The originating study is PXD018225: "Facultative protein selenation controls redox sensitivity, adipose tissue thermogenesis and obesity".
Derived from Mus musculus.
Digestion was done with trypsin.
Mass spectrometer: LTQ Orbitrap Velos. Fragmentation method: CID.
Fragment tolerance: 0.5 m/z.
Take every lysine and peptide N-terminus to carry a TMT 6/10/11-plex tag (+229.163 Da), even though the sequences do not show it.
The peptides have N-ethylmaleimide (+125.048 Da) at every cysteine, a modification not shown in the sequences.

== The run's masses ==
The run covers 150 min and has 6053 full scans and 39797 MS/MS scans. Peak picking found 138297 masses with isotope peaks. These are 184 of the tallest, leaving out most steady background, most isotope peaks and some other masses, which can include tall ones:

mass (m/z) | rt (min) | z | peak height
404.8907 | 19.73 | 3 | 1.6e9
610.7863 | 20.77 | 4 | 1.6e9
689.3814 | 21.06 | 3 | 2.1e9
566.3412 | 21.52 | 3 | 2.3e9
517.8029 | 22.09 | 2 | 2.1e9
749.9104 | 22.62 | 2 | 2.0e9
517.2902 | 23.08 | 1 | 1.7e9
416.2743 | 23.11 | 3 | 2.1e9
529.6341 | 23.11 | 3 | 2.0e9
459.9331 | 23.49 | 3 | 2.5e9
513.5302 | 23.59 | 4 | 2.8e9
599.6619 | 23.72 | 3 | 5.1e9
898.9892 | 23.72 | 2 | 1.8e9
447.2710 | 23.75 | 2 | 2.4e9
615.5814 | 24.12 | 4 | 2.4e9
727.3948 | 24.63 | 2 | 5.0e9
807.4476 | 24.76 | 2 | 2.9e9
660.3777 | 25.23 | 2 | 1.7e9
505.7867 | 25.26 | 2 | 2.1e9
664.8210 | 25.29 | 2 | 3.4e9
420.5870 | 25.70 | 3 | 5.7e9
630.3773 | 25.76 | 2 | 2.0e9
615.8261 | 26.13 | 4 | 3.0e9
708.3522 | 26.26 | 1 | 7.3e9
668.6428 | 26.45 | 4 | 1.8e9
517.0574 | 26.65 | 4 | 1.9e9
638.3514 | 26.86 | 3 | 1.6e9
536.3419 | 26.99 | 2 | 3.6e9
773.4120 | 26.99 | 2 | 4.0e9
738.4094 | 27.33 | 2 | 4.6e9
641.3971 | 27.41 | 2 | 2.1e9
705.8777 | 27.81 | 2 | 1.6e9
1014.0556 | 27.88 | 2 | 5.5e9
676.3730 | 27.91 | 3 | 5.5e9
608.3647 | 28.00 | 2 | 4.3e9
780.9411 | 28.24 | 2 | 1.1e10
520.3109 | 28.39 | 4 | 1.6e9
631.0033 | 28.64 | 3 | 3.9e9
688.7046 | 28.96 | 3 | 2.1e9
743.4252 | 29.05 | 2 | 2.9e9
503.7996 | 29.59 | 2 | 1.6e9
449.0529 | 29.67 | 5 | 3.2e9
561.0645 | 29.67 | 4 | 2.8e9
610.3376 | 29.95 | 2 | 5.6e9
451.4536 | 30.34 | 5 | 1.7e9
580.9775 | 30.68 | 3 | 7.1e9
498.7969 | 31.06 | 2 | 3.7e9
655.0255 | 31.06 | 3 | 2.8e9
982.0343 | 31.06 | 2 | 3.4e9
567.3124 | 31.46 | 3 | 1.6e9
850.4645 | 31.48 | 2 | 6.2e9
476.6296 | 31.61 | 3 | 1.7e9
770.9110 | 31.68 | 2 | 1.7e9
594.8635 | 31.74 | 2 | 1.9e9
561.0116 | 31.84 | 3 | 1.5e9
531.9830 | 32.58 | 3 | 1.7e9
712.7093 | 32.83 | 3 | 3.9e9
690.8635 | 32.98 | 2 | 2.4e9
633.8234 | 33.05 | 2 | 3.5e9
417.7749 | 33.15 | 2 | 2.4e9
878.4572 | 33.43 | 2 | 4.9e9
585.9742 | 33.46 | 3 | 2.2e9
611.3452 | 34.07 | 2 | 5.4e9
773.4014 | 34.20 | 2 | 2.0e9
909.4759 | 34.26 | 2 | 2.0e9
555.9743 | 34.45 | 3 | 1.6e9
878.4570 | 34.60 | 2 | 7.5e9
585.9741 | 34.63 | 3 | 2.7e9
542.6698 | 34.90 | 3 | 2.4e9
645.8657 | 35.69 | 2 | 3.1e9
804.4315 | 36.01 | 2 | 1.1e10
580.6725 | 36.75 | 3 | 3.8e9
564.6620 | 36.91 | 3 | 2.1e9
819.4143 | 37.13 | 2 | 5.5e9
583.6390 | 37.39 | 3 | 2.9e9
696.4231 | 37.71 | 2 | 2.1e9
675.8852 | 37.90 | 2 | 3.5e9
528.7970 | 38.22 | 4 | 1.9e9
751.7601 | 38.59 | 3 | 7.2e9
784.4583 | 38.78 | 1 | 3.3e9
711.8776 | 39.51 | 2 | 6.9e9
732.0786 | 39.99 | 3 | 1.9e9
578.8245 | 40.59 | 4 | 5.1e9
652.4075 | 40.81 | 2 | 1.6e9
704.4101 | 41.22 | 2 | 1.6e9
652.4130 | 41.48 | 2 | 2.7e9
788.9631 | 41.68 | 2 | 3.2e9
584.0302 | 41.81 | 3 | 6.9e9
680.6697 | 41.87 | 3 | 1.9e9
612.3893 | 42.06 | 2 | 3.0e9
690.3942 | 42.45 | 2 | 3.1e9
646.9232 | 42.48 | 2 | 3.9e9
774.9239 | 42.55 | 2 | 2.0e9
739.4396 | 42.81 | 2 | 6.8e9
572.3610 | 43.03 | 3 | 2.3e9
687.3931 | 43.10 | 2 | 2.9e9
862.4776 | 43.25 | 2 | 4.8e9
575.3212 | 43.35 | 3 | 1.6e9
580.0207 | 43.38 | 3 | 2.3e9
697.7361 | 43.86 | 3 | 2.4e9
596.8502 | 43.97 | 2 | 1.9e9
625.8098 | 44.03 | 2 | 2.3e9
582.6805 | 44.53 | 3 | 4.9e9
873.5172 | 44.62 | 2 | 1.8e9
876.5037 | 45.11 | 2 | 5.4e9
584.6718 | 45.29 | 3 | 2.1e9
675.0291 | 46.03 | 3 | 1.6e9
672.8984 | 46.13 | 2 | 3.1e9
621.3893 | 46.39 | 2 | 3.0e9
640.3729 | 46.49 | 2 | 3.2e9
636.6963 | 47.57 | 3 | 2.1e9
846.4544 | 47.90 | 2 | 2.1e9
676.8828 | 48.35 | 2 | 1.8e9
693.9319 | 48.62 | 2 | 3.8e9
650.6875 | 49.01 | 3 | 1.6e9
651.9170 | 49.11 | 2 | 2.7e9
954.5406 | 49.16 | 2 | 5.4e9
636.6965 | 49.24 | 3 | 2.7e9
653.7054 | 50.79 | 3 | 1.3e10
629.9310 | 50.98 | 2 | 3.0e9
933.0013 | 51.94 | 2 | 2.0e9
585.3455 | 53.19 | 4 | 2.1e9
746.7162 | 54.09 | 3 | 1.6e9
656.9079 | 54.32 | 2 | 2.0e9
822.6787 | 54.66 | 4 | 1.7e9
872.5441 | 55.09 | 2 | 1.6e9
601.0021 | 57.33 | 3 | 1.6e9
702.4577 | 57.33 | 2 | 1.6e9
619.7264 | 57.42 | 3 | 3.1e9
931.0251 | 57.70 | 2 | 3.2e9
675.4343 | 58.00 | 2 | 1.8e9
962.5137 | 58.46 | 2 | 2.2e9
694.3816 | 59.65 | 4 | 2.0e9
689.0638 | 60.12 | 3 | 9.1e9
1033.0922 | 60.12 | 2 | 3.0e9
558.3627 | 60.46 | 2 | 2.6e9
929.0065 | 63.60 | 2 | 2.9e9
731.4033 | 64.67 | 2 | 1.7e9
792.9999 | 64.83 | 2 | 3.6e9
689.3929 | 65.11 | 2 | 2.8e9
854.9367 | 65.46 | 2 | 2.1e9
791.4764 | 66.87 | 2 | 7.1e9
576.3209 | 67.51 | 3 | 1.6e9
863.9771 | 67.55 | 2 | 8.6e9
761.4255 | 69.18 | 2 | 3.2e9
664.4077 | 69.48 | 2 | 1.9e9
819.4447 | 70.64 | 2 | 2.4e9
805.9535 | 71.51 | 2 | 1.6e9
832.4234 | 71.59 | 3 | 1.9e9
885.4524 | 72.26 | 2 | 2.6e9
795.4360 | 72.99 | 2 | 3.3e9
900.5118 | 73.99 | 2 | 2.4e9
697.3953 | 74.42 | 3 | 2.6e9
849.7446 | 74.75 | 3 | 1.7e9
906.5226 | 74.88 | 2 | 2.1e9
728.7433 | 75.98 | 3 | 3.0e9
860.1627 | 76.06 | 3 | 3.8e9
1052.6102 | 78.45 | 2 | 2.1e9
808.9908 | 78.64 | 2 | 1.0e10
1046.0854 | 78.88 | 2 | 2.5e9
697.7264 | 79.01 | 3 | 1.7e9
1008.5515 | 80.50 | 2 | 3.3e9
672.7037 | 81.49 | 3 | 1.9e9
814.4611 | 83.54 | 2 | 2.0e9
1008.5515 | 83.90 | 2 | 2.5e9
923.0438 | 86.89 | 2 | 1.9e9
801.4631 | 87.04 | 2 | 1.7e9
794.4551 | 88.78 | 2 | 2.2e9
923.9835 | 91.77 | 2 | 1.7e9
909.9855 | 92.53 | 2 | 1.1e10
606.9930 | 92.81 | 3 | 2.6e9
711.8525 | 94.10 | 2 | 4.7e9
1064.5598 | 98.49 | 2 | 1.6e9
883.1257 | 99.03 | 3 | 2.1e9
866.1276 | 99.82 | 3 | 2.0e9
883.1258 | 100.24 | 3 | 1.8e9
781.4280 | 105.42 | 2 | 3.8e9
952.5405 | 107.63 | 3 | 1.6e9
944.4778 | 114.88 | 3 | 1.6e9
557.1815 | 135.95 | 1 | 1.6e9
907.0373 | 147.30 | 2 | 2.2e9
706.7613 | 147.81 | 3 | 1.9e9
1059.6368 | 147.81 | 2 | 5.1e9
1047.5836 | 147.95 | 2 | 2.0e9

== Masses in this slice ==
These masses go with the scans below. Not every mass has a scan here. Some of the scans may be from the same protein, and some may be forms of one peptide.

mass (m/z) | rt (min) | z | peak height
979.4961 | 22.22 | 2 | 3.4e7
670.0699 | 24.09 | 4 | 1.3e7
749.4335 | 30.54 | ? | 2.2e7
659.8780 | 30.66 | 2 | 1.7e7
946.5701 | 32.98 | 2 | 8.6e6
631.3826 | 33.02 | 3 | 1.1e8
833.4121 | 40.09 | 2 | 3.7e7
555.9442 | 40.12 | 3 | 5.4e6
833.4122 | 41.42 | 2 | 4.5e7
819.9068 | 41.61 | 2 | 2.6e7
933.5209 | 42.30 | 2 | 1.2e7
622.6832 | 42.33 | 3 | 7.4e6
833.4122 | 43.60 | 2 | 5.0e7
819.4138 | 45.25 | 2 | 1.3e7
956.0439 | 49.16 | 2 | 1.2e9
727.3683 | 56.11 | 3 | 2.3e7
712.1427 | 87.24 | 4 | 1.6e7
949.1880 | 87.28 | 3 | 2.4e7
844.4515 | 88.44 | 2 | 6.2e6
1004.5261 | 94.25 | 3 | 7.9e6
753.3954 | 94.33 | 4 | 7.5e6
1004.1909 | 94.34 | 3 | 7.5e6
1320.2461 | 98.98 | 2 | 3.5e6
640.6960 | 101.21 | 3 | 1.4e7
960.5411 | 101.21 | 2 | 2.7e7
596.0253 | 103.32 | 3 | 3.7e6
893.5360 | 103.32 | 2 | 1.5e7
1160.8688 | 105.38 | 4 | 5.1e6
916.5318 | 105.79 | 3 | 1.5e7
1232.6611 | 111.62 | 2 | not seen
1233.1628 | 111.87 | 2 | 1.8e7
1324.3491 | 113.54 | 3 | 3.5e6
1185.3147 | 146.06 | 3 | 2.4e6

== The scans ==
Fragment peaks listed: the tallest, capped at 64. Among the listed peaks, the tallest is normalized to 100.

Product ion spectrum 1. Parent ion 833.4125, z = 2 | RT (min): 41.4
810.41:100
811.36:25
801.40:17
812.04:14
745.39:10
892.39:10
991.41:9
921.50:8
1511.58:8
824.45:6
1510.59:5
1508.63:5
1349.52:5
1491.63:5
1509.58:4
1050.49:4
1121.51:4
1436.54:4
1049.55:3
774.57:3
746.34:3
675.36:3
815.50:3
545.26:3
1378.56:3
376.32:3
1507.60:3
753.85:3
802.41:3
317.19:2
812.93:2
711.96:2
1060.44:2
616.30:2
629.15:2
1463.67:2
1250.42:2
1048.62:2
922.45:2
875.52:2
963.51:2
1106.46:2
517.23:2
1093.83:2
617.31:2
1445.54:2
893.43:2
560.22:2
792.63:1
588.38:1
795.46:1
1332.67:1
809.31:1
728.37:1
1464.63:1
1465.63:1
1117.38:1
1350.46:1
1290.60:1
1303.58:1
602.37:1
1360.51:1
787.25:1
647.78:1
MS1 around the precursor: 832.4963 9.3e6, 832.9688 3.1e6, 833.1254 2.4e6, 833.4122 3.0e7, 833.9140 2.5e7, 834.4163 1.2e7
Proposed peptide: SCAEFVSGS[+27.9949]QLR
Match probability: 45%
Competing matches: SCAEFVS[+27.9949]GSQLR (confidence 45%)
The site of the modification is ambiguous.
Protein: ATP synthase peripheral stalk subunit d, mitochondrial (Atp5pd, Q9DCX2)
Identified fragments, taking the likeliest candidate:
745.39	b4
892.39	b5
991.41	b6
921.50	y8
824.45	prec-18(2+)
1349.52	y11
1491.63	b11
1121.51	y10
746.34	b4 iso1
675.36	y6
545.26	b2
1378.56	b10
317.19	b1
1060.44	b7-18
616.30	b3
1463.67	a11
1250.42	b9
922.45	y8 iso1
893.43	b5 iso1
1350.46	y11 iso1

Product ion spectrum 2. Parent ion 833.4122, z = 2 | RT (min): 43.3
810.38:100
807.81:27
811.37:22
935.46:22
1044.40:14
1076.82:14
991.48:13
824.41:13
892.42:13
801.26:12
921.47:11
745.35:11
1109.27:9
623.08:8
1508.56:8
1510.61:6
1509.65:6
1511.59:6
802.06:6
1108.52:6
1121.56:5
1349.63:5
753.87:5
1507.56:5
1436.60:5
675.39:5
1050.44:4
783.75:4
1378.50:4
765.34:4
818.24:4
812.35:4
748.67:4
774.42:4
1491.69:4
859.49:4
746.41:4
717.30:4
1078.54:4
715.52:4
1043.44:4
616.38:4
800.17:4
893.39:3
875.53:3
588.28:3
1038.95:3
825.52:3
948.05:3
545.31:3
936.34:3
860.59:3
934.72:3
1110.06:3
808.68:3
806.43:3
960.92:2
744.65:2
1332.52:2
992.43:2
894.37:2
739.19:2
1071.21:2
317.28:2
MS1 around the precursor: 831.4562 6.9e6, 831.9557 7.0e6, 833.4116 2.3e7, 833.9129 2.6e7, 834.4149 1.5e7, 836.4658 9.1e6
Proposed peptide: SCAEFVSGS[+27.9949]QLR
Match probability: 85%
Competing matches: nothing close
Protein: ATP synthase peripheral stalk subunit d, mitochondrial (Atp5pd, Q9DCX2)
Identified fragments:
991.48	b6
824.41	prec-18(2+)
892.42	b5
921.47	y8
745.35	b4
1121.56	y10
1349.63	y11
675.39	y6
1378.50	b10
774.42	y7
1491.69	b11
746.41	b4 iso1
717.30	a4
1078.54	b7
616.38	b3
893.39	b5 iso1
545.31	b2
1332.52	y11-17
992.43	b6 iso1
317.28	b1

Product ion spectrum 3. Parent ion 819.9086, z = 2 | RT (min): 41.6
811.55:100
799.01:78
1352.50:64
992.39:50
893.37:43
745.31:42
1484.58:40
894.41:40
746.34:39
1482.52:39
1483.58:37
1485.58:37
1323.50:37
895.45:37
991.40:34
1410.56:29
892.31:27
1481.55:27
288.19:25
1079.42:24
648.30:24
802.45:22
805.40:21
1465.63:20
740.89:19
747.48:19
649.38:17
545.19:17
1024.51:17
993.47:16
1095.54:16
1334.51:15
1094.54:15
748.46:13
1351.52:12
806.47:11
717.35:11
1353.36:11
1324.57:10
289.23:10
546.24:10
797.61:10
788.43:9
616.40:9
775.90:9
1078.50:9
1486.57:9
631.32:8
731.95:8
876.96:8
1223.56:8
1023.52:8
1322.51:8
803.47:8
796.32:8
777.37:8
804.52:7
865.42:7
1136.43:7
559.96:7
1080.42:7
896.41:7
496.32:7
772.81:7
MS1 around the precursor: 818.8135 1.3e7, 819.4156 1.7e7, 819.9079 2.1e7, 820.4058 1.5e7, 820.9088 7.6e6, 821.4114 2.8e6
Proposed peptide: SCAEFVSGSQ[+0.9840]LR
Match probability: 50%
Competing matches: nothing close
Protein: ATP synthase peripheral stalk subunit d, mitochondrial (Atp5pd, Q9DCX2), if the peptide is right
Identified fragments:
745.31	b4
894.41	y8
991.40	b6
892.31	b5
288.19	y2
648.30	y6
545.19	b2
1334.51	b10-17
1094.54	y10
1351.52	b10
717.35	a4
616.40	b3
1078.50	b7
631.32	y6-17
1023.52	y9
1322.51	y11

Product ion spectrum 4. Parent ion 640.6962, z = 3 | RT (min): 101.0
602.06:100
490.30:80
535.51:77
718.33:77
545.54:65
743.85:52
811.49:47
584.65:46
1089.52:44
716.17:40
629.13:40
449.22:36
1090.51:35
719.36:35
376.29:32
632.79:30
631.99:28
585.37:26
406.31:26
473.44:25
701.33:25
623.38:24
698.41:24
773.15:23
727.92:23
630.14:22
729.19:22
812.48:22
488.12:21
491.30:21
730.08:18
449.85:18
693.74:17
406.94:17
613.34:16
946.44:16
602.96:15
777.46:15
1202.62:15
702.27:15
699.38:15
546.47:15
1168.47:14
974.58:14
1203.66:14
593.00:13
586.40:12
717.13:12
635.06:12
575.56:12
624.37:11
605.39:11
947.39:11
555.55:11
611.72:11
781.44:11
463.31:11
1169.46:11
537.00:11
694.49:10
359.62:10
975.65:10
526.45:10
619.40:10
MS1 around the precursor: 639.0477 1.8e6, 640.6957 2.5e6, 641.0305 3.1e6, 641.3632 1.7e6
Proposed peptide: QILNIYDLCNK
Match probability: 99%
Competing matches: nothing close
Protein: Vacuolar protein sorting-associated protein 11 homolog (Vps11, Q91W86)
Identified fragments:
602.06	b8(2+)
490.30	y2
718.33	y3
545.54	b7(2+)
811.49	b5
1089.52	b7
716.17	b9(2+)
1090.51	b7 iso1
719.36	y3 iso1
376.29	y1
406.31	b5(2+)
701.33	y3-17
698.41	b4
773.15	b10(2+) or y10-18(2+)
812.48	b5 iso1
491.30	y2 iso1
946.44	y5
1202.62	b8
702.27	y3-17 iso1
974.58	b6
1203.66	b8 iso1
593.00	b8-18(2+)
947.39	y5 iso1
555.55	y6(2+)
611.72	y7(2+)
359.62	y3(2+)
975.65	b6 iso1

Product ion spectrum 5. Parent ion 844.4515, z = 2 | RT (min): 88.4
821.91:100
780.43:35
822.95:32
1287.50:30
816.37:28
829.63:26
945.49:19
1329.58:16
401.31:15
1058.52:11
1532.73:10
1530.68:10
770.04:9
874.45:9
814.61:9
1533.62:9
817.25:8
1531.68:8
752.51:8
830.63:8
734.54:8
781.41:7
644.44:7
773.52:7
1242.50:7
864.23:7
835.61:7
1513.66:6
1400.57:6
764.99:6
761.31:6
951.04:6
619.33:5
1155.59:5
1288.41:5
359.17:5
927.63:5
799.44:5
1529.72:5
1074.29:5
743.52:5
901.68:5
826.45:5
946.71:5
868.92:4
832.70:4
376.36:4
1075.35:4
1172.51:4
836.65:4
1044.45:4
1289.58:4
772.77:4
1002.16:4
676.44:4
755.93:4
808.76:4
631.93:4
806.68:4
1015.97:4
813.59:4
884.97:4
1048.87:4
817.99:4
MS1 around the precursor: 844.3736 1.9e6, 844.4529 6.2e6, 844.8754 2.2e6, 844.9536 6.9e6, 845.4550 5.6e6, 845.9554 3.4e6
Proposed peptide: ESSCLALNDLLR
Match probability: 99%
Competing matches: nothing close
Protein: Proteasome adapter and scaffold protein ECM29 (Ecpas, Q6PDI5)
Identified fragments:
1287.50	b9
945.49	b6
1329.58	y11
401.31	y3
1058.52	b7
874.45	b5
814.61	y7
835.61	prec-18(2+)
1513.66	b11
1400.57	b10
761.31	b4
1288.41	b9 iso1
359.17	b1
1172.51	b8

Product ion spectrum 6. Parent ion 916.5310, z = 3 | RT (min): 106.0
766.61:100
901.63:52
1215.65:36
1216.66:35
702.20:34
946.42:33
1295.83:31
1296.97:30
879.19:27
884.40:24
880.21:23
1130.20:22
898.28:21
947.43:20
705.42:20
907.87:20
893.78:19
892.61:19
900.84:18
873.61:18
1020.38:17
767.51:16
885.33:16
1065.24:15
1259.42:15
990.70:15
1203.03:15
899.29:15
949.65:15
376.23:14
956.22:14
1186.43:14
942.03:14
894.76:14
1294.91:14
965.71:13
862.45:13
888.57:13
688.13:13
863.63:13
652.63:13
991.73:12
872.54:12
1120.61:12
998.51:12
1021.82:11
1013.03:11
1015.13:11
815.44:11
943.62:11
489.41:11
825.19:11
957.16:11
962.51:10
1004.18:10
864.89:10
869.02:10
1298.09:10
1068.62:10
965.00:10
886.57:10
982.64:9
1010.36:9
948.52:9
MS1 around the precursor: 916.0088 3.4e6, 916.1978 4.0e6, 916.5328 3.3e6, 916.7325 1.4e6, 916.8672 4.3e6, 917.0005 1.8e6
Proposed peptide: LCFLDKVEPQATISEIK isolated at M+1
Match probability: 99%
Competing matches: nothing close
Protein: Very-long-chain enoyl-CoA reductase (Tecr, Q9CY27)
Identified fragments:
766.61	b8(2+)
1215.65	y9
1216.66	y9 iso1
702.20	b7(2+)
946.42	b5
879.19	b10(2+)
947.43	b5 iso1
705.42	y4
1065.24	b14(2+)
990.70	y7
376.23	y1
1186.43	b16(2+)
652.63	b6(2+)
1021.82	b13(2+)
1015.13	y14(2+)
489.41	y2
965.00	b12(2+)

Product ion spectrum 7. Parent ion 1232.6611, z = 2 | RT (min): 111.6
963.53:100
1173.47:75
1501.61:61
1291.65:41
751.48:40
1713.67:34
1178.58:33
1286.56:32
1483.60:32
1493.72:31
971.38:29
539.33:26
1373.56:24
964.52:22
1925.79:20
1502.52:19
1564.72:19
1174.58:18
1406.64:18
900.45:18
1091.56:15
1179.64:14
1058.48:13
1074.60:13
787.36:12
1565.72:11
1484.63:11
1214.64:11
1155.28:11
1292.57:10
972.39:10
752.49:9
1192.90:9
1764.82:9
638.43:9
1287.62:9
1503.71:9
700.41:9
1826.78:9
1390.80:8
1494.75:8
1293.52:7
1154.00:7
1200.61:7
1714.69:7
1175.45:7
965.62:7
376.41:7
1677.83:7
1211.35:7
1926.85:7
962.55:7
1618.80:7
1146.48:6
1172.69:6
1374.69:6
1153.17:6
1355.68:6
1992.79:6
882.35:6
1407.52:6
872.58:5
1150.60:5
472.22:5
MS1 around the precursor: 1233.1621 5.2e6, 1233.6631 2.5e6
Proposed peptide: ELCSLASDLSQPDLVYK
Match probability: 99%
Competing matches: nothing close
Protein: Proteasome adapter and scaffold protein ECM29 (Ecpas, Q6PDI5)
Identified fragments:
963.53	y6
1173.47	b8
1501.61	b11
1291.65	y9
751.48	y4
1713.67	b13
1178.58	y8
1286.56	b9
1483.60	b11-18
1493.72	y11
971.38	b6
539.33	y2
1373.56	b10
964.52	y6 iso1
1925.79	b15
1502.52	b11 iso1
1564.72	y12
1174.58	b8 iso1
1406.64	y10
900.45	b5
1091.56	y7
1179.64	y8 iso1
1058.48	b7
1074.60	y7-17
787.36	b4
1565.72	y12 iso1
1292.57	y9 iso1
972.39	b6 iso1
752.49	y4 iso1
1764.82	y14
638.43	y3
1287.62	b9 iso1
700.41	b3
1826.78	b14
1494.75	y11 iso1
1714.69	b13 iso1
1677.83	y13
1926.85	b15 iso1
1374.69	b10 iso1
1355.68	b10-18
1992.79	y15
882.35	b5-18
1407.52	y10 iso1
472.22	b2

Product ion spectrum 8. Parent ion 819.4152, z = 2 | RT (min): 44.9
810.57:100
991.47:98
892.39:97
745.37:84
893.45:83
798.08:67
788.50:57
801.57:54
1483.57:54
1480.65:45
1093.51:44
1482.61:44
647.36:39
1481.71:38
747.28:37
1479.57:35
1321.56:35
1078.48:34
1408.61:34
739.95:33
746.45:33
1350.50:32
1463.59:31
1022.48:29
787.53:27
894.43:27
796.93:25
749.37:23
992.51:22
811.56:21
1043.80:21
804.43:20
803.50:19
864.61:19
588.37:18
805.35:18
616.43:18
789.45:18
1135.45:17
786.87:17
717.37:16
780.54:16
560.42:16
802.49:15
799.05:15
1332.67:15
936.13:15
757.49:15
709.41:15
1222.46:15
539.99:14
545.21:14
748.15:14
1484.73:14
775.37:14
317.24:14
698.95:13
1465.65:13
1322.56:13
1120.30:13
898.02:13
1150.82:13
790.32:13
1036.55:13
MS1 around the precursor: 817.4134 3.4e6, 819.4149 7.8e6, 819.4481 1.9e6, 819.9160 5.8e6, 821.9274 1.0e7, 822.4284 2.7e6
Relative to scan 2, this peptide measures about 27.99 Da lighter. Shared peaks include scan 2's b1, b2, b4, b5, b6 and b7. Moved by the same mass: scan 2's b10 to 1350.50, b11 to 1463.59, y6 to 647.36, y8 to 893.45, y10 to 1093.51.
Proposed peptide: SCAEFVSGSQLR
Match probability: 99%
Competing matches: nothing close
Protein: ATP synthase peripheral stalk subunit d, mitochondrial (Atp5pd, Q9DCX2)
Identified fragments:
810.57	prec-18(2+)
991.47	b6
892.39	b5
745.37	b4
893.45	y8
1093.51	y10
647.36	y6
1321.56	y11
1078.48	b7
1350.50	b10
1463.59	b11
1022.48	y9
894.43	y8 iso1
992.51	b6 iso1
588.37	a3
1135.45	b8
717.37	a4
560.42	y5
1332.67	b10-18
1222.46	b9
545.21	b2
317.24	b1
1322.56	y11 iso1

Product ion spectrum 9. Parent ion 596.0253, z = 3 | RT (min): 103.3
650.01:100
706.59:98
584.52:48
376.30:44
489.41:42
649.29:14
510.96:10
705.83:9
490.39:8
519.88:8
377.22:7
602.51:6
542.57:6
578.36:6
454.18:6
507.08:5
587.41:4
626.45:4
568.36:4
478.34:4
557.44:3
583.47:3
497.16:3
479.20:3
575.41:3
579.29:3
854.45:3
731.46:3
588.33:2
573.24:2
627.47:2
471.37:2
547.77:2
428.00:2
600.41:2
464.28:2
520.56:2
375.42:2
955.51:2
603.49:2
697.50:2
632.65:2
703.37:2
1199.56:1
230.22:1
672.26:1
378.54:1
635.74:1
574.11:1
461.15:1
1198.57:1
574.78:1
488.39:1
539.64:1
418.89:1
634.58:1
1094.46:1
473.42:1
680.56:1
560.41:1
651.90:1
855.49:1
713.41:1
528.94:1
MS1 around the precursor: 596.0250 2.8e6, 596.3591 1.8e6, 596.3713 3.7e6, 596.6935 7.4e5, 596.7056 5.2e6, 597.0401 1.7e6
Proposed peptide: IVAISCAADVLK
Match probability: 90%
Competing matches: nothing close
Protein: Proteasome adapter and scaffold protein ECM29 (Ecpas, Q6PDI5)
Identified fragments:
376.30	y1
489.41	y2
649.29	b10(2+)
705.83	b11(2+)
490.39	y2 iso1
377.22	y1 iso1
542.57	b8(2+)
507.08	b7(2+)
626.45	b4
627.47	b4 iso1

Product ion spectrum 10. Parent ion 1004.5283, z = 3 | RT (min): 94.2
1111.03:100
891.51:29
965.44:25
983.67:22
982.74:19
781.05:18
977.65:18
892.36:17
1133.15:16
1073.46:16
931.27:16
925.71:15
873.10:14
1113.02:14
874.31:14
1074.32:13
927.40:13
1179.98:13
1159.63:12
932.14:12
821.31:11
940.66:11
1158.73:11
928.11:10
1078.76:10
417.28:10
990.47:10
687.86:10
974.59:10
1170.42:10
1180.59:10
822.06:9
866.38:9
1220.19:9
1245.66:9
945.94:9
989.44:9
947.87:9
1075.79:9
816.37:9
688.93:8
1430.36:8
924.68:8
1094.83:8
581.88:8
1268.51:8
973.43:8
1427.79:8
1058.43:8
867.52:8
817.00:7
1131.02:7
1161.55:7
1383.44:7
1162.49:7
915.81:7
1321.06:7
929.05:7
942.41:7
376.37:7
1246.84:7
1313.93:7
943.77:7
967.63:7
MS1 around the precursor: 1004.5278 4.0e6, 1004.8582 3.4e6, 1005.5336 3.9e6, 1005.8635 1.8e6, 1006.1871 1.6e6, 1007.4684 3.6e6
Proposed peptide: MKDWAAVLGEADDGNLDLDM[+15.9949]K isolated at M+1
Match probability: 65%
Competing matches: nothing close
Protein: Melanoma inhibitory activity protein 2 (Mia2, Q91ZV0), if the peptide is right
Identified fragments:
1073.46	b16(2+) or b5-17
931.27	b13(2+)
925.71	y15(2+)
417.28	b3(2+)
866.38	y5
816.37	b3-17 or b11(2+)
1131.02	b17(2+)
1161.55	b6

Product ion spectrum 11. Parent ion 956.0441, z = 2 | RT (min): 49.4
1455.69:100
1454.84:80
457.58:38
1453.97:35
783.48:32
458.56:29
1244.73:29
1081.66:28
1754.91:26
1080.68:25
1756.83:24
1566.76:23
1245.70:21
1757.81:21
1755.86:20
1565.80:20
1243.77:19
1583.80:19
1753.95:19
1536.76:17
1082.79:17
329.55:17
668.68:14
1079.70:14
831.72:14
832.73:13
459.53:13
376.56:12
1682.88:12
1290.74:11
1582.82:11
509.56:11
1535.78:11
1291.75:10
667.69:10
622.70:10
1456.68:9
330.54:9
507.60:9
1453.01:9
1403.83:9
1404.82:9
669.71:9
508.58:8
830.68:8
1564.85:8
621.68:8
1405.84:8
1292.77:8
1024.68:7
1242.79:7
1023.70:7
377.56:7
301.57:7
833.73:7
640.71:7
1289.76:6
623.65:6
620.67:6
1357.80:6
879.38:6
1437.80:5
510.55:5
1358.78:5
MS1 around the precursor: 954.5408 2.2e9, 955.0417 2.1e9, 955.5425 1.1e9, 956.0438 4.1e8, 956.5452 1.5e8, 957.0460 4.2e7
Proposed peptide: VEPLAFHGTPEQK
Match probability: 98%
Competing matches: nothing close
Protein: Beta-hexosaminidase subunit alpha (Hexa, P29416)
Identified fragments:
1453.97	y11
1080.68	b8
1243.77	y9
329.55	b1
668.68	b4
831.72	y5
376.56	y1
1582.82	y12
1535.78	b12
622.70	y9(2+)
1564.85	y12-18
1023.70	b7
301.57	a1
640.71	a4

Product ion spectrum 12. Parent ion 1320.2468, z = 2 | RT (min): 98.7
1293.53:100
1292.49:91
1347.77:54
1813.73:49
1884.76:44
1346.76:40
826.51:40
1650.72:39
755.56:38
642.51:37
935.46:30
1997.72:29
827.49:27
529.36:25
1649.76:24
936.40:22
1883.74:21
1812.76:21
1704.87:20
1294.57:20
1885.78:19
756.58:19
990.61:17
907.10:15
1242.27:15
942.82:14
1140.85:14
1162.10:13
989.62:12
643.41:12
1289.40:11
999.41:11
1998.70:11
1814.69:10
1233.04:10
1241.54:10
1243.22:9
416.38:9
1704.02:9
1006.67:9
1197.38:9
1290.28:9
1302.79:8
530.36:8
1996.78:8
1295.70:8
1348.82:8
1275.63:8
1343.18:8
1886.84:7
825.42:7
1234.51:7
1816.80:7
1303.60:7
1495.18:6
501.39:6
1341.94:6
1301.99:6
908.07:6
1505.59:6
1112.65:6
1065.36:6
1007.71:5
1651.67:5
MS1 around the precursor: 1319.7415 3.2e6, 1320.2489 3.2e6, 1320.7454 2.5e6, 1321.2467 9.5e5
Proposed peptide: SVLLLAYKPMEGNFEEIAR isolated at M+1
Match probability: 99%
Competing matches: nothing close
Protein: DNA damage-binding protein 1 (Ddb1, Q3U1J4)
Identified fragments:
1292.49	y11
1346.76	b8
826.51	b6
755.56	b5
642.51	b4
935.46	y8
827.49	b6 iso1
529.36	b3
1649.76	y12
936.40	y8 iso1
1883.74	y14
1812.76	y13
756.58	b5 iso1
907.10	y13(2+)
942.82	y14(2+)
1140.85	b16(2+)
1162.10	y18(2+)
989.62	b7
643.41	b4 iso1
999.41	y15(2+)
416.38	b2
1704.02	b11
1197.38	b17(2+)
530.36	b3 iso1
1996.78	y15
1275.63	y11-17
825.42	y12(2+)
501.39	a3

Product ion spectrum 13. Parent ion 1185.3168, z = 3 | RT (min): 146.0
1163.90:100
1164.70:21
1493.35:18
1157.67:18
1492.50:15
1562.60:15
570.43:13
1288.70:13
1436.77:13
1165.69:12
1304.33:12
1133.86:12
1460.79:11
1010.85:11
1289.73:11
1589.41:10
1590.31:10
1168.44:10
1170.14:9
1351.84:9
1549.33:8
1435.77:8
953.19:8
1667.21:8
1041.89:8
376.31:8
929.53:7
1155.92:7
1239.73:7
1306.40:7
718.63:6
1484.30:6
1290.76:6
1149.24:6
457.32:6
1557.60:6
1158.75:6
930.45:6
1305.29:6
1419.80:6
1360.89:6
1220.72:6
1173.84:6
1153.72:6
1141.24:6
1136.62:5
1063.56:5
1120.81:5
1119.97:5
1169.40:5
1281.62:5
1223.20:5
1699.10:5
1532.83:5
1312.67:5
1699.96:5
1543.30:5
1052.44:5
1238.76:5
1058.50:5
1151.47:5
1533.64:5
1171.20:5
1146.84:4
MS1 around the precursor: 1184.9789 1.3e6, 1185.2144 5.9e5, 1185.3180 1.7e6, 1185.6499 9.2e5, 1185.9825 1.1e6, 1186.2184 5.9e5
Proposed peptide: NIIPFDQM[+15.9949]TIDDLNEIFPETKLDK isolated at M+1
Match probability: 90%
Competing matches: nothing close
Protein: ATP synthase peripheral stalk subunit d, mitochondrial (Atp5pd, Q9DCX2)
Identified fragments:
1492.50	y21(2+)
570.43	b3
1288.70	y7
1010.85	y13(2+)
1289.73	y7 iso1
1589.41	b23(2+)
1435.77	y8
953.19	y12(2+)
376.31	y1
929.53	b6
1239.73	y17-18(2+)
718.63	y8(2+)
457.32	b2
1312.67	y18(2+)

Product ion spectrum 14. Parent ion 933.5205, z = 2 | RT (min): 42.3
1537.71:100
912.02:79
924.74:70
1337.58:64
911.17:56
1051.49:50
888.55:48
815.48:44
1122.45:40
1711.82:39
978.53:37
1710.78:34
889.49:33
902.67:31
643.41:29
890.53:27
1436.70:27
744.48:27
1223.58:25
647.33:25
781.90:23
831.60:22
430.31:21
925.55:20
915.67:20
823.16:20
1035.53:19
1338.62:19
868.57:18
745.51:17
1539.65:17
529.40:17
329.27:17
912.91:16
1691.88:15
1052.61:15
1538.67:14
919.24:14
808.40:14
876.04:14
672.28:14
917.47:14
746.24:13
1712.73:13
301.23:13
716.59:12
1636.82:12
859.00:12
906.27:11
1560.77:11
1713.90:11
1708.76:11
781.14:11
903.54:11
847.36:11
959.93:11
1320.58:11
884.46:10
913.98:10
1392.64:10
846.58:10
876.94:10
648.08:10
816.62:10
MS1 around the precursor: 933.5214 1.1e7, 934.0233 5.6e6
Proposed peptide: VTVNTAYGSNGVSVLR
Match probability: 99%
Competing matches: nothing close
Protein: Neuroplastin (Nptn, P97300)
Identified fragments:
1537.71	y15
924.74	prec-18(2+)
1337.58	y13
1051.49	y10
888.55	y9
815.48	b6
1122.45	y11
978.53	b7
889.49	y9 iso1
643.41	b4
1436.70	y14
744.48	b5 or y7
1223.58	y12
831.60	y8
430.31	b2
1035.53	b8
1338.62	y13 iso1
529.40	b3
329.27	b1
1691.88	b15
1052.61	y10 iso1
1538.67	y15 iso1
301.23	a1
1560.77	b14-18
1392.64	b12
816.62	b6 iso1

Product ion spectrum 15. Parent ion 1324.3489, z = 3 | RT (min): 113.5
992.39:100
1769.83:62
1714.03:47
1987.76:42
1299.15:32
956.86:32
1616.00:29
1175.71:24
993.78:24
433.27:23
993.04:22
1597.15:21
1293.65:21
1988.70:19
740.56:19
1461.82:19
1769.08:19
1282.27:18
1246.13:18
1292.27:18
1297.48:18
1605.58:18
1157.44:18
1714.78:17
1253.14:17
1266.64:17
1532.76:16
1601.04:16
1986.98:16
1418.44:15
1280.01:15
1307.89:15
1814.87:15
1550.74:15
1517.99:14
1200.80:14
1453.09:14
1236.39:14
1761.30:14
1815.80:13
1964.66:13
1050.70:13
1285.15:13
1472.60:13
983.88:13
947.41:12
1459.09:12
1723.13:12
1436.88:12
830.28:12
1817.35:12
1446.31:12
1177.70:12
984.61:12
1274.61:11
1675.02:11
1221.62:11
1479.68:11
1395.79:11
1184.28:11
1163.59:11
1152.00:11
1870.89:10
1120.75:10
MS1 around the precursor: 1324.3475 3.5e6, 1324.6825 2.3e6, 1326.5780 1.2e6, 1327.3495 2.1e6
Proposed peptide: NSLPVPVLETYNSCDAPPPLNNLSPYRDDGK isolated at M+2
Match probability: 55%
Competing matches: NSLPVPVLETYNSCDAPPPLNN[+0.9840]LSPYRDDGK isolated at M+1 (confidence 15%); NSLPVPVLETYNSCDAPPPLN[+0.9840]NLSPYRDDGK isolated at M+1 (confidence 5%)
Either deamidation, or the instrument picked a heavier isotope.
Protein: Actin-binding protein WASF2 (Wasf2, Q8BH43), if the peptide is right
Identified fragments, taking the likeliest candidate:
992.39	y16(2+)
1769.83	y29(2+)
956.86	y15(2+)
433.27	y2
740.56	b5
1769.08	b29(2+)
1986.98	b15
1814.87	y14
1815.80	y14 iso1
1436.88	b24-18(2+)
1163.59	y18(2+)

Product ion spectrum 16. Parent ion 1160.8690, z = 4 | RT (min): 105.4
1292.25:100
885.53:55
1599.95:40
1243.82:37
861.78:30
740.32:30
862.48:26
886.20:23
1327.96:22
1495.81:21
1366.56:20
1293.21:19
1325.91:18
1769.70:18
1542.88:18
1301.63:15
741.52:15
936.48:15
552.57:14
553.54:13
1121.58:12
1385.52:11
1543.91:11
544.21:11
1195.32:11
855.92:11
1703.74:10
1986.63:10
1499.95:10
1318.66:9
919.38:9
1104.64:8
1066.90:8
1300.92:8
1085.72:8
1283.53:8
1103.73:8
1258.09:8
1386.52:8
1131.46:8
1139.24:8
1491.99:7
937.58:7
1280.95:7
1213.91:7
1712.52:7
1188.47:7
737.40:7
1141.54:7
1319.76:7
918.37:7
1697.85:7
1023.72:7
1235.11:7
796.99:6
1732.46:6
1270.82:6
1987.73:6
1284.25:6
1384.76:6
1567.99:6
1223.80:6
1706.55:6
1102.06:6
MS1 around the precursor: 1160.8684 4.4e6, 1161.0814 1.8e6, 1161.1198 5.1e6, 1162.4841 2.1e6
Proposed peptide: NSLPVPVLETYNSCDAPPPLN[+0.9840]NLSPYRDDGKEALK
Match probability: 40%
Competing matches: NSLPVPVLETYNSCDAPPPLNN[+0.9840]LSPYRDDGKEALK (confidence 35%)
The site of the modification is ambiguous.
Protein: Actin-binding protein WASF2 (Wasf2, Q8BH43), if the peptide is right
Identified fragments, taking the likeliest candidate:
1292.25	y19(2+)
885.53	y20(3+)
1599.95	y24(2+)
1243.82	y18(2+)
861.78	y19(3+)
740.32	b5
1327.96	y20(2+)
1366.56	y32(3+)
1769.70	b29(2+)
1542.88	y23(2+)
741.52	b5 iso1
936.48	b7
552.57	y6(2+)
1121.58	y25(3+)
1385.52	y21(2+)
544.21	b3
1195.32	y17(2+)
1318.66	y20-18(2+)
919.38	b7-17 or y12(2+)
1066.90	y24(3+)
1300.92	y30(3+)
1085.72	y6-18
1103.73	y6
937.58	b7 iso1

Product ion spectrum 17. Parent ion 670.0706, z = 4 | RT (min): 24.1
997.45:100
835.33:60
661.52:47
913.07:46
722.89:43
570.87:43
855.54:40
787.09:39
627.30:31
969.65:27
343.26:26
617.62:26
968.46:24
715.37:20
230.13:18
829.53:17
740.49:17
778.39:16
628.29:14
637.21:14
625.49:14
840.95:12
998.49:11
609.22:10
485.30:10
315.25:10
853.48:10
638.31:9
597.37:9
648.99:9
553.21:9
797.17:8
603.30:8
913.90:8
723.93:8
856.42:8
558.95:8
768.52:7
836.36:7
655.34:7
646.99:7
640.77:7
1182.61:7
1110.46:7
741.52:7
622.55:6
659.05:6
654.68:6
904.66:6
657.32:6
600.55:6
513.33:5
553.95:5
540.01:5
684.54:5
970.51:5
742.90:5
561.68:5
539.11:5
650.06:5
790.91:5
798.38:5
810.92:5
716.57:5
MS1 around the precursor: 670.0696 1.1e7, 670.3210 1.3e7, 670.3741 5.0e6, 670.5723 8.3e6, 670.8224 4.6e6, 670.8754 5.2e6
Proposed peptide: GPENLLDHQMNTERGESSYDR
Match probability: 99%
Competing matches: nothing close
Protein: Melanoma inhibitory activity protein 2 (Mia2, Q91ZV0)
Identified fragments:
835.33	b20(3+)
913.07	y15(2+)
722.89	y12(2+)
570.87	y14(3+)
855.54	y14(2+)
787.09	y13(2+)
627.30	y5
969.65	y16(2+) or y8
617.62	b9(2+)
968.46	b7
740.49	b5
628.29	y5 iso1
485.30	a3 or y8(2+)
853.48	b6
553.21	b8(2+)
741.52	b5 iso1
657.32	y11(2+)
600.55	y10(2+)
513.33	b3

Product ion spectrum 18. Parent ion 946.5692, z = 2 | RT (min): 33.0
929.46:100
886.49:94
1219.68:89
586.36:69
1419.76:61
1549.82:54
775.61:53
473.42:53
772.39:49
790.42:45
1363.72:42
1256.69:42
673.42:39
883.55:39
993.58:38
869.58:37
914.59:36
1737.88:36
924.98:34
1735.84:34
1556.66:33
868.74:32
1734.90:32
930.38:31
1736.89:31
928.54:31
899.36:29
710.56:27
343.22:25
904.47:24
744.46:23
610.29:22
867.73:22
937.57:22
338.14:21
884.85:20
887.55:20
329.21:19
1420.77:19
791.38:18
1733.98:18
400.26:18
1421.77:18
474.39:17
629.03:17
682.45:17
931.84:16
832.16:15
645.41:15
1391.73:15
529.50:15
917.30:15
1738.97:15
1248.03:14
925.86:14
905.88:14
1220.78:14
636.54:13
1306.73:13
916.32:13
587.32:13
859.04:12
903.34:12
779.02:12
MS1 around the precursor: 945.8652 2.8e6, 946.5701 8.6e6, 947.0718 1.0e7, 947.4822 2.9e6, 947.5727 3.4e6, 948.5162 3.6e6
Proposed peptide: LWGSPEKYPK
Match probability: 99%
Competing matches: nothing close
Protein: Acetyl-CoA carboxylase 2 (Acacb, E9Q4Z2)
Identified fragments:
1219.68	y6
586.36	b3
1419.76	b8
1549.82	y9
775.61	y9(2+)
473.42	y2
1363.72	y8
1256.69	b7
673.42	b4
993.58	y4
899.36	b6
710.56	b8(2+)
343.22	b1
610.29	y6(2+)
937.57	prec-18(2+)
1420.77	b8 iso1
474.39	y2 iso1
629.03	b7(2+)
682.45	y8(2+)
1391.73	a8
1220.78	y6 iso1
636.54	y3
1306.73	y7
587.32	b3 iso1

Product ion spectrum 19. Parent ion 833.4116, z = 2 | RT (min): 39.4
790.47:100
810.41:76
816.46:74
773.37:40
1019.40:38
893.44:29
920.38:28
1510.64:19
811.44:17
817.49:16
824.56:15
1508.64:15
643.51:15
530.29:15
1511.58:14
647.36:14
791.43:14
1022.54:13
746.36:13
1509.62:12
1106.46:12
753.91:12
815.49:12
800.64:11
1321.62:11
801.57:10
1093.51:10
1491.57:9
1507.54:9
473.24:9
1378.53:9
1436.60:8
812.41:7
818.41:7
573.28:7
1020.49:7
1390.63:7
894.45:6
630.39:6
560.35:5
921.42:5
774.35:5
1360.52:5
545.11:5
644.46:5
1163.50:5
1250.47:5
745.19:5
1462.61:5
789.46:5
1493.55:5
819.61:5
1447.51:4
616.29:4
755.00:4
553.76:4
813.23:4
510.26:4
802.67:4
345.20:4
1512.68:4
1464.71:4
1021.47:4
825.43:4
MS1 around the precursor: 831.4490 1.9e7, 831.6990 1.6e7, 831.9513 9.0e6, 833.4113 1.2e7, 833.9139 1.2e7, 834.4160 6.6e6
Against scan 8, the neutral mass is about 27.99 Da heavier. Recurring here: that scan's y5, y6, y8, y9, y10 and y11. Shifted by that mass: that scan's b1 to 345.20, b2 to 573.28, b4 to 773.37, b5 to 920.38, b6 to 1019.40.
Proposed peptide: S[+27.9949]CAEFVSGSQLR
Match probability: 90%
Competing matches: nothing close
Protein: ATP synthase peripheral stalk subunit d, mitochondrial (Atp5pd, Q9DCX2)
Identified fragments:
773.37	b4
1019.40	b6
893.44	y8
920.38	b5
824.56	prec-18(2+)
647.36	y6
1022.54	y9
746.36	y7
1106.46	b7
1321.62	y11
1093.51	y10
1491.57	b11
1378.53	b10
573.28	b2
1020.49	b6 iso1
894.45	y8 iso1
630.39	y6-17
560.35	y5
921.42	b5 iso1
774.35	b4 iso1
1360.52	b10-18
545.11	a2
1163.50	b8
1250.47	b9
616.29	a3
345.20	b1

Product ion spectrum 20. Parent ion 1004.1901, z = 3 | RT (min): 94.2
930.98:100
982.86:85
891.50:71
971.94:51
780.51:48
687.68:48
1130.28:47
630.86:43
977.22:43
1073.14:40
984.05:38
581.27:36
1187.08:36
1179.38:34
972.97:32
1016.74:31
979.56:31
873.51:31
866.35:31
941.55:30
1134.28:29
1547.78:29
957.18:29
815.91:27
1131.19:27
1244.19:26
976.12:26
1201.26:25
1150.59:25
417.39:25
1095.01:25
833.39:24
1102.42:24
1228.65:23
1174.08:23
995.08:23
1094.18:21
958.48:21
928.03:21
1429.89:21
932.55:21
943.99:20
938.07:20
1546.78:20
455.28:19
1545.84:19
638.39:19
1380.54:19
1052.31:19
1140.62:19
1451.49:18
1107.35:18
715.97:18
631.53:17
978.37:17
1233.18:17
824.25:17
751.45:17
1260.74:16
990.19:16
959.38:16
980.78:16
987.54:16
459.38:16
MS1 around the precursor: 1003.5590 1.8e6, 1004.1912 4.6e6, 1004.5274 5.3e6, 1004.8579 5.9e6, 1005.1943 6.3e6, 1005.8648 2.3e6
Proposed peptide: MKDWAAVLGEADDGNLDLDM[+15.9949]K
Match probability: 99%
Competing matches: nothing close
Protein: Melanoma inhibitory activity protein 2 (Mia2, Q91ZV0)
Identified fragments:
930.98	b13(2+)
780.51	b10(2+)
687.68	b8(2+)
1130.28	b17(2+)
630.86	b7(2+)
1073.14	b16(2+)
581.27	b6(2+)
1187.08	b18(2+)
1016.74	b15(2+)
979.56	y6
873.51	b12(2+)
866.35	y5
815.91	b11(2+)
1150.59	y8
417.39	b3(2+)
833.39	b3
638.39	y3
1380.54	y10
1451.49	y11
715.97	b9(2+)
751.45	y4
1260.74	b7

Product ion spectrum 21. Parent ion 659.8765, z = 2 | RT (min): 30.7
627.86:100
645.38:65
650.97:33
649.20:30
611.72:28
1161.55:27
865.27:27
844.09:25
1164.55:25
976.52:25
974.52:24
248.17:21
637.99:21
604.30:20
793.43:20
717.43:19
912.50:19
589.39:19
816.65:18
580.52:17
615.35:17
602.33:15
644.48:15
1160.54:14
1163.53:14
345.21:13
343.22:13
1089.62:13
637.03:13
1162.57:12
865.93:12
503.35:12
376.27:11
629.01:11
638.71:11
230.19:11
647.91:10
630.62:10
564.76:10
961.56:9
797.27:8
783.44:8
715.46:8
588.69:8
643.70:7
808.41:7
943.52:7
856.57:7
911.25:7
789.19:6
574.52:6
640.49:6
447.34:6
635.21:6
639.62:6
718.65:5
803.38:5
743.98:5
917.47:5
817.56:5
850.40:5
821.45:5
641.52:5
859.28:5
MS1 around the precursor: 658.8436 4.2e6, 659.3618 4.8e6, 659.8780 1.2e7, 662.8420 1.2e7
Proposed peptide: DGTVLCK
Match probability: 90%
Competing matches: nothing close
Protein: Transgelin-2 (Tagln2, Q9WVA4) (or a close relative)
Identified fragments:
650.97	prec-18(2+)
974.52	y6
604.30	y2
717.43	y3
602.33	b4
345.21	b1
503.35	b3
376.27	y1
715.46	b5
943.52	b6
917.47	y5

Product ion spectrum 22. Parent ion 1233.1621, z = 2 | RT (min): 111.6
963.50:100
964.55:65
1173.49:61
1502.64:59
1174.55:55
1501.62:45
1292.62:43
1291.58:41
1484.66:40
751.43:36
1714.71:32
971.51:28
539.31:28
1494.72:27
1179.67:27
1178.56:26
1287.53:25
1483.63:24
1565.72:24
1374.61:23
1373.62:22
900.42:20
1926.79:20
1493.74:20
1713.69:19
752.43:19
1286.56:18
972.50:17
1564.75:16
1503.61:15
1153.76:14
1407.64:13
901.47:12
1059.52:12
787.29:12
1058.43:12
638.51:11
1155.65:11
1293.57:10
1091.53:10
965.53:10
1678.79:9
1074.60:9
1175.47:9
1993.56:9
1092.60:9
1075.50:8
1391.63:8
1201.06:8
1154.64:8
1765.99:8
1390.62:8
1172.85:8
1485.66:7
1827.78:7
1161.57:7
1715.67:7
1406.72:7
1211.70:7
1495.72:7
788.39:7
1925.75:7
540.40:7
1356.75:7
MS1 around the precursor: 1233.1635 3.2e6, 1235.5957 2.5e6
Relative to scan 7, the neutral mass is about 1.00 Da heavier. Recurring here: scan 7's b6, b7, b8, b9, b10, y2, y4 and y6.
Proposed peptide: ELCSLASDLSQ[+0.9840]PDLVYK
Match probability: 60%
Competing matches: ELCSLASDLSQPDLVYK isolated at M+1 (confidence 30%)
Either deamidation, or the instrument picked a heavier isotope.
Protein: Proteasome adapter and scaffold protein ECM29 (Ecpas, Q6PDI5)
Identified fragments, taking the likeliest candidate:
963.50	y6
964.55	y6 iso1
1173.49	b8
1502.64	b11
1174.55	b8 iso1
1292.62	y9
1484.66	b11-18
751.43	y4
1714.71	b13
971.51	b6
539.31	y2
1494.72	y11
1179.67	y8
1565.72	y12
1374.61	b10 iso1
1373.62	b10
900.42	b5
1926.79	b15
752.43	y4 iso1
1286.56	b9
972.50	b6 iso1
1503.61	b11 iso1
1407.64	y10
901.47	b5 iso1
787.29	b4
1058.43	b7
1293.57	y9 iso1
1678.79	y13
1074.60	y7-18
1391.63	y10-17 iso1
1765.99	y14
1390.62	y10-17
1827.78	b14
1161.57	y8-18
1715.67	b13 iso1
1495.72	y11 iso1
788.39	b4 iso1
540.40	y2 iso1

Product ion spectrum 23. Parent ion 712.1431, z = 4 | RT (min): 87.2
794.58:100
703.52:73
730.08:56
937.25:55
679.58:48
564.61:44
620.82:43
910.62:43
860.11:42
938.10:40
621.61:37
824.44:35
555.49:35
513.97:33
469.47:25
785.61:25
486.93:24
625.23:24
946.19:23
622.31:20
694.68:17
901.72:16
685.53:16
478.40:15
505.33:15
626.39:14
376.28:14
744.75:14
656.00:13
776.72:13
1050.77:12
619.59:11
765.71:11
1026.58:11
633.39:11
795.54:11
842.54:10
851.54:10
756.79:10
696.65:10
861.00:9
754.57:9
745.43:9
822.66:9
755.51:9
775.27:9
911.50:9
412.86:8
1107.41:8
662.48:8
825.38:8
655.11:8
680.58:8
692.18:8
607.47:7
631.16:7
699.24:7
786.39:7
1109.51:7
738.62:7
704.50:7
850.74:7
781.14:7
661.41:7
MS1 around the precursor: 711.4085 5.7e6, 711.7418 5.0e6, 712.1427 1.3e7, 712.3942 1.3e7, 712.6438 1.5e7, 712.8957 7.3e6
Proposed peptide: GLLIESLATMETDNRPELQEK
Match probability: 99%
Competing matches: nothing close
Protein: Proteasome adapter and scaffold protein ECM29 (Ecpas, Q6PDI5)
Identified fragments:
794.58	y11(2+)
730.08	y10(2+)
679.58	y9(2+)
620.82	b10-18(2+)
910.62	y13(2+)
860.11	y12(2+)
486.93	y6(2+) or y10(3+)
946.19	y14(2+)
694.68	b11(2+)
685.53	b11-18(2+)
505.33	y2
376.28	y1
1050.77	b17(2+)
1026.58	b8
633.39	y3
842.54	b6
1107.41	b18(2+)
607.47	y13(3+)
631.16	y14(3+)

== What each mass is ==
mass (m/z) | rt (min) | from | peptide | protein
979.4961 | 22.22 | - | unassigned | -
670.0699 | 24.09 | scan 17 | GPENLLDHQMNTERGESSYDR | Mia2
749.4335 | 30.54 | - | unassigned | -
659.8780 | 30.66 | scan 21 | DGTVLCK | Tagln2 (or a close relative)
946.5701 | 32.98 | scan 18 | LWGSPEKYPK | Acacb
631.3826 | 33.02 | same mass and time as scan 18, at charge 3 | LWGSPEKYPK | Acacb
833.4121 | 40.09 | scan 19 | S[+27.9949]CAEFVSGSQLR | Atp5pd
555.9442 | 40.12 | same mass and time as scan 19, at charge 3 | S[+27.9949]CAEFVSGSQLR | Atp5pd
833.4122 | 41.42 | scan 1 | SCAEFVSGS[+27.9949]QLR (site uncertain) | Atp5pd
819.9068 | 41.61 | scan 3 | SCAEFVSGSQ[+0.9840]LR (only a guess) | Atp5pd, if the peptide is right
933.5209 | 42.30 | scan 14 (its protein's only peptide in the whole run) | VTVNTAYGSNGVSVLR | Nptn (rests on one peptide)
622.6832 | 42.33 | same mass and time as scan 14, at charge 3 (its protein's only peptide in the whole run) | VTVNTAYGSNGVSVLR | Nptn (rests on one peptide)
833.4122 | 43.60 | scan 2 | SCAEFVSGS[+27.9949]QLR | Atp5pd
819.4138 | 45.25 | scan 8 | SCAEFVSGSQLR | Atp5pd
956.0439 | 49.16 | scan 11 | VEPLAFHGTPEQK | Hexa
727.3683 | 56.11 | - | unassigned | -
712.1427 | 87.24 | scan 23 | GLLIESLATMETDNRPELQEK | Ecpas
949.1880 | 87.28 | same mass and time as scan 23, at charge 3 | GLLIESLATMETDNRPELQEK | Ecpas
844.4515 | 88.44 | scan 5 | ESSCLALNDLLR | Ecpas
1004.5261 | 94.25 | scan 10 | MKDWAAVLGEADDGNLDLDM[+15.9949]K isolated at M+1 (uncertain) | Mia2, if the peptide is right
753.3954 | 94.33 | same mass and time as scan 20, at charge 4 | MKDWAAVLGEADDGNLDLDM[+15.9949]K | Mia2
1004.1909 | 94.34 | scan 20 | MKDWAAVLGEADDGNLDLDM[+15.9949]K | Mia2
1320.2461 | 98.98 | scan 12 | SVLLLAYKPMEGNFEEIAR isolated at M+1 | Ddb1
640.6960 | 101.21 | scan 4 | QILNIYDLCNK | Vps11
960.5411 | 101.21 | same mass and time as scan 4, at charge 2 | QILNIYDLCNK | Vps11
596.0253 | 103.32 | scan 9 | IVAISCAADVLK | Ecpas
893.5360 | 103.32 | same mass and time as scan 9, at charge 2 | IVAISCAADVLK | Ecpas
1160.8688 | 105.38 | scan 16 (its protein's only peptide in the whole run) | NSLPVPVLETYNSCDAPPPLN[+0.9840]NLSPYRDDGKEALK (only a guess) | Wasf2, if the peptide is right (rests on one peptide)
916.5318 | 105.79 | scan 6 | LCFLDKVEPQATISEIK isolated at M+1 | Tecr
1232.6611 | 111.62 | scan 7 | ELCSLASDLSQPDLVYK | Ecpas
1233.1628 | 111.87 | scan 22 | ELCSLASDLSQ[+0.9840]PDLVYK (uncertain) | Ecpas
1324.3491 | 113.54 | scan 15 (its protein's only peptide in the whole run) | NSLPVPVLETYNSCDAPPPLNNLSPYRDDGK isolated at M+2 (uncertain) | Wasf2, if the peptide is right (rests on one peptide)
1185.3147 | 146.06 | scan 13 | NIIPFDQM[+15.9949]TIDDLNEIFPETKLDK isolated at M+1 | Atp5pd

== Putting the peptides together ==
- Scans 1, 2, 8, 13 and 19: 2 peptides of ATP synthase peripheral stalk subunit d, mitochondrial (Atp5pd, Q9DCX2). These scans cover residues 100-111 and 124-147 of its 161 residues. Scan 3 may belong here too.
- Scans 5, 7, 9, 22 and 23: 4 peptides of Proteasome adapter and scaffold protein ECM29 (Ecpas, Q6PDI5). These scans cover residues 1063-1079, 1175-1186, 1628-1639 and 1808-1828 of its 1840 residues.
- Scans 17 and 20: 2 peptides of Melanoma inhibitory activity protein 2 (Mia2, Q91ZV0). These scans cover residues 871-891 and 1156-1176 of its 1396 residues. Scan 10 may belong here too.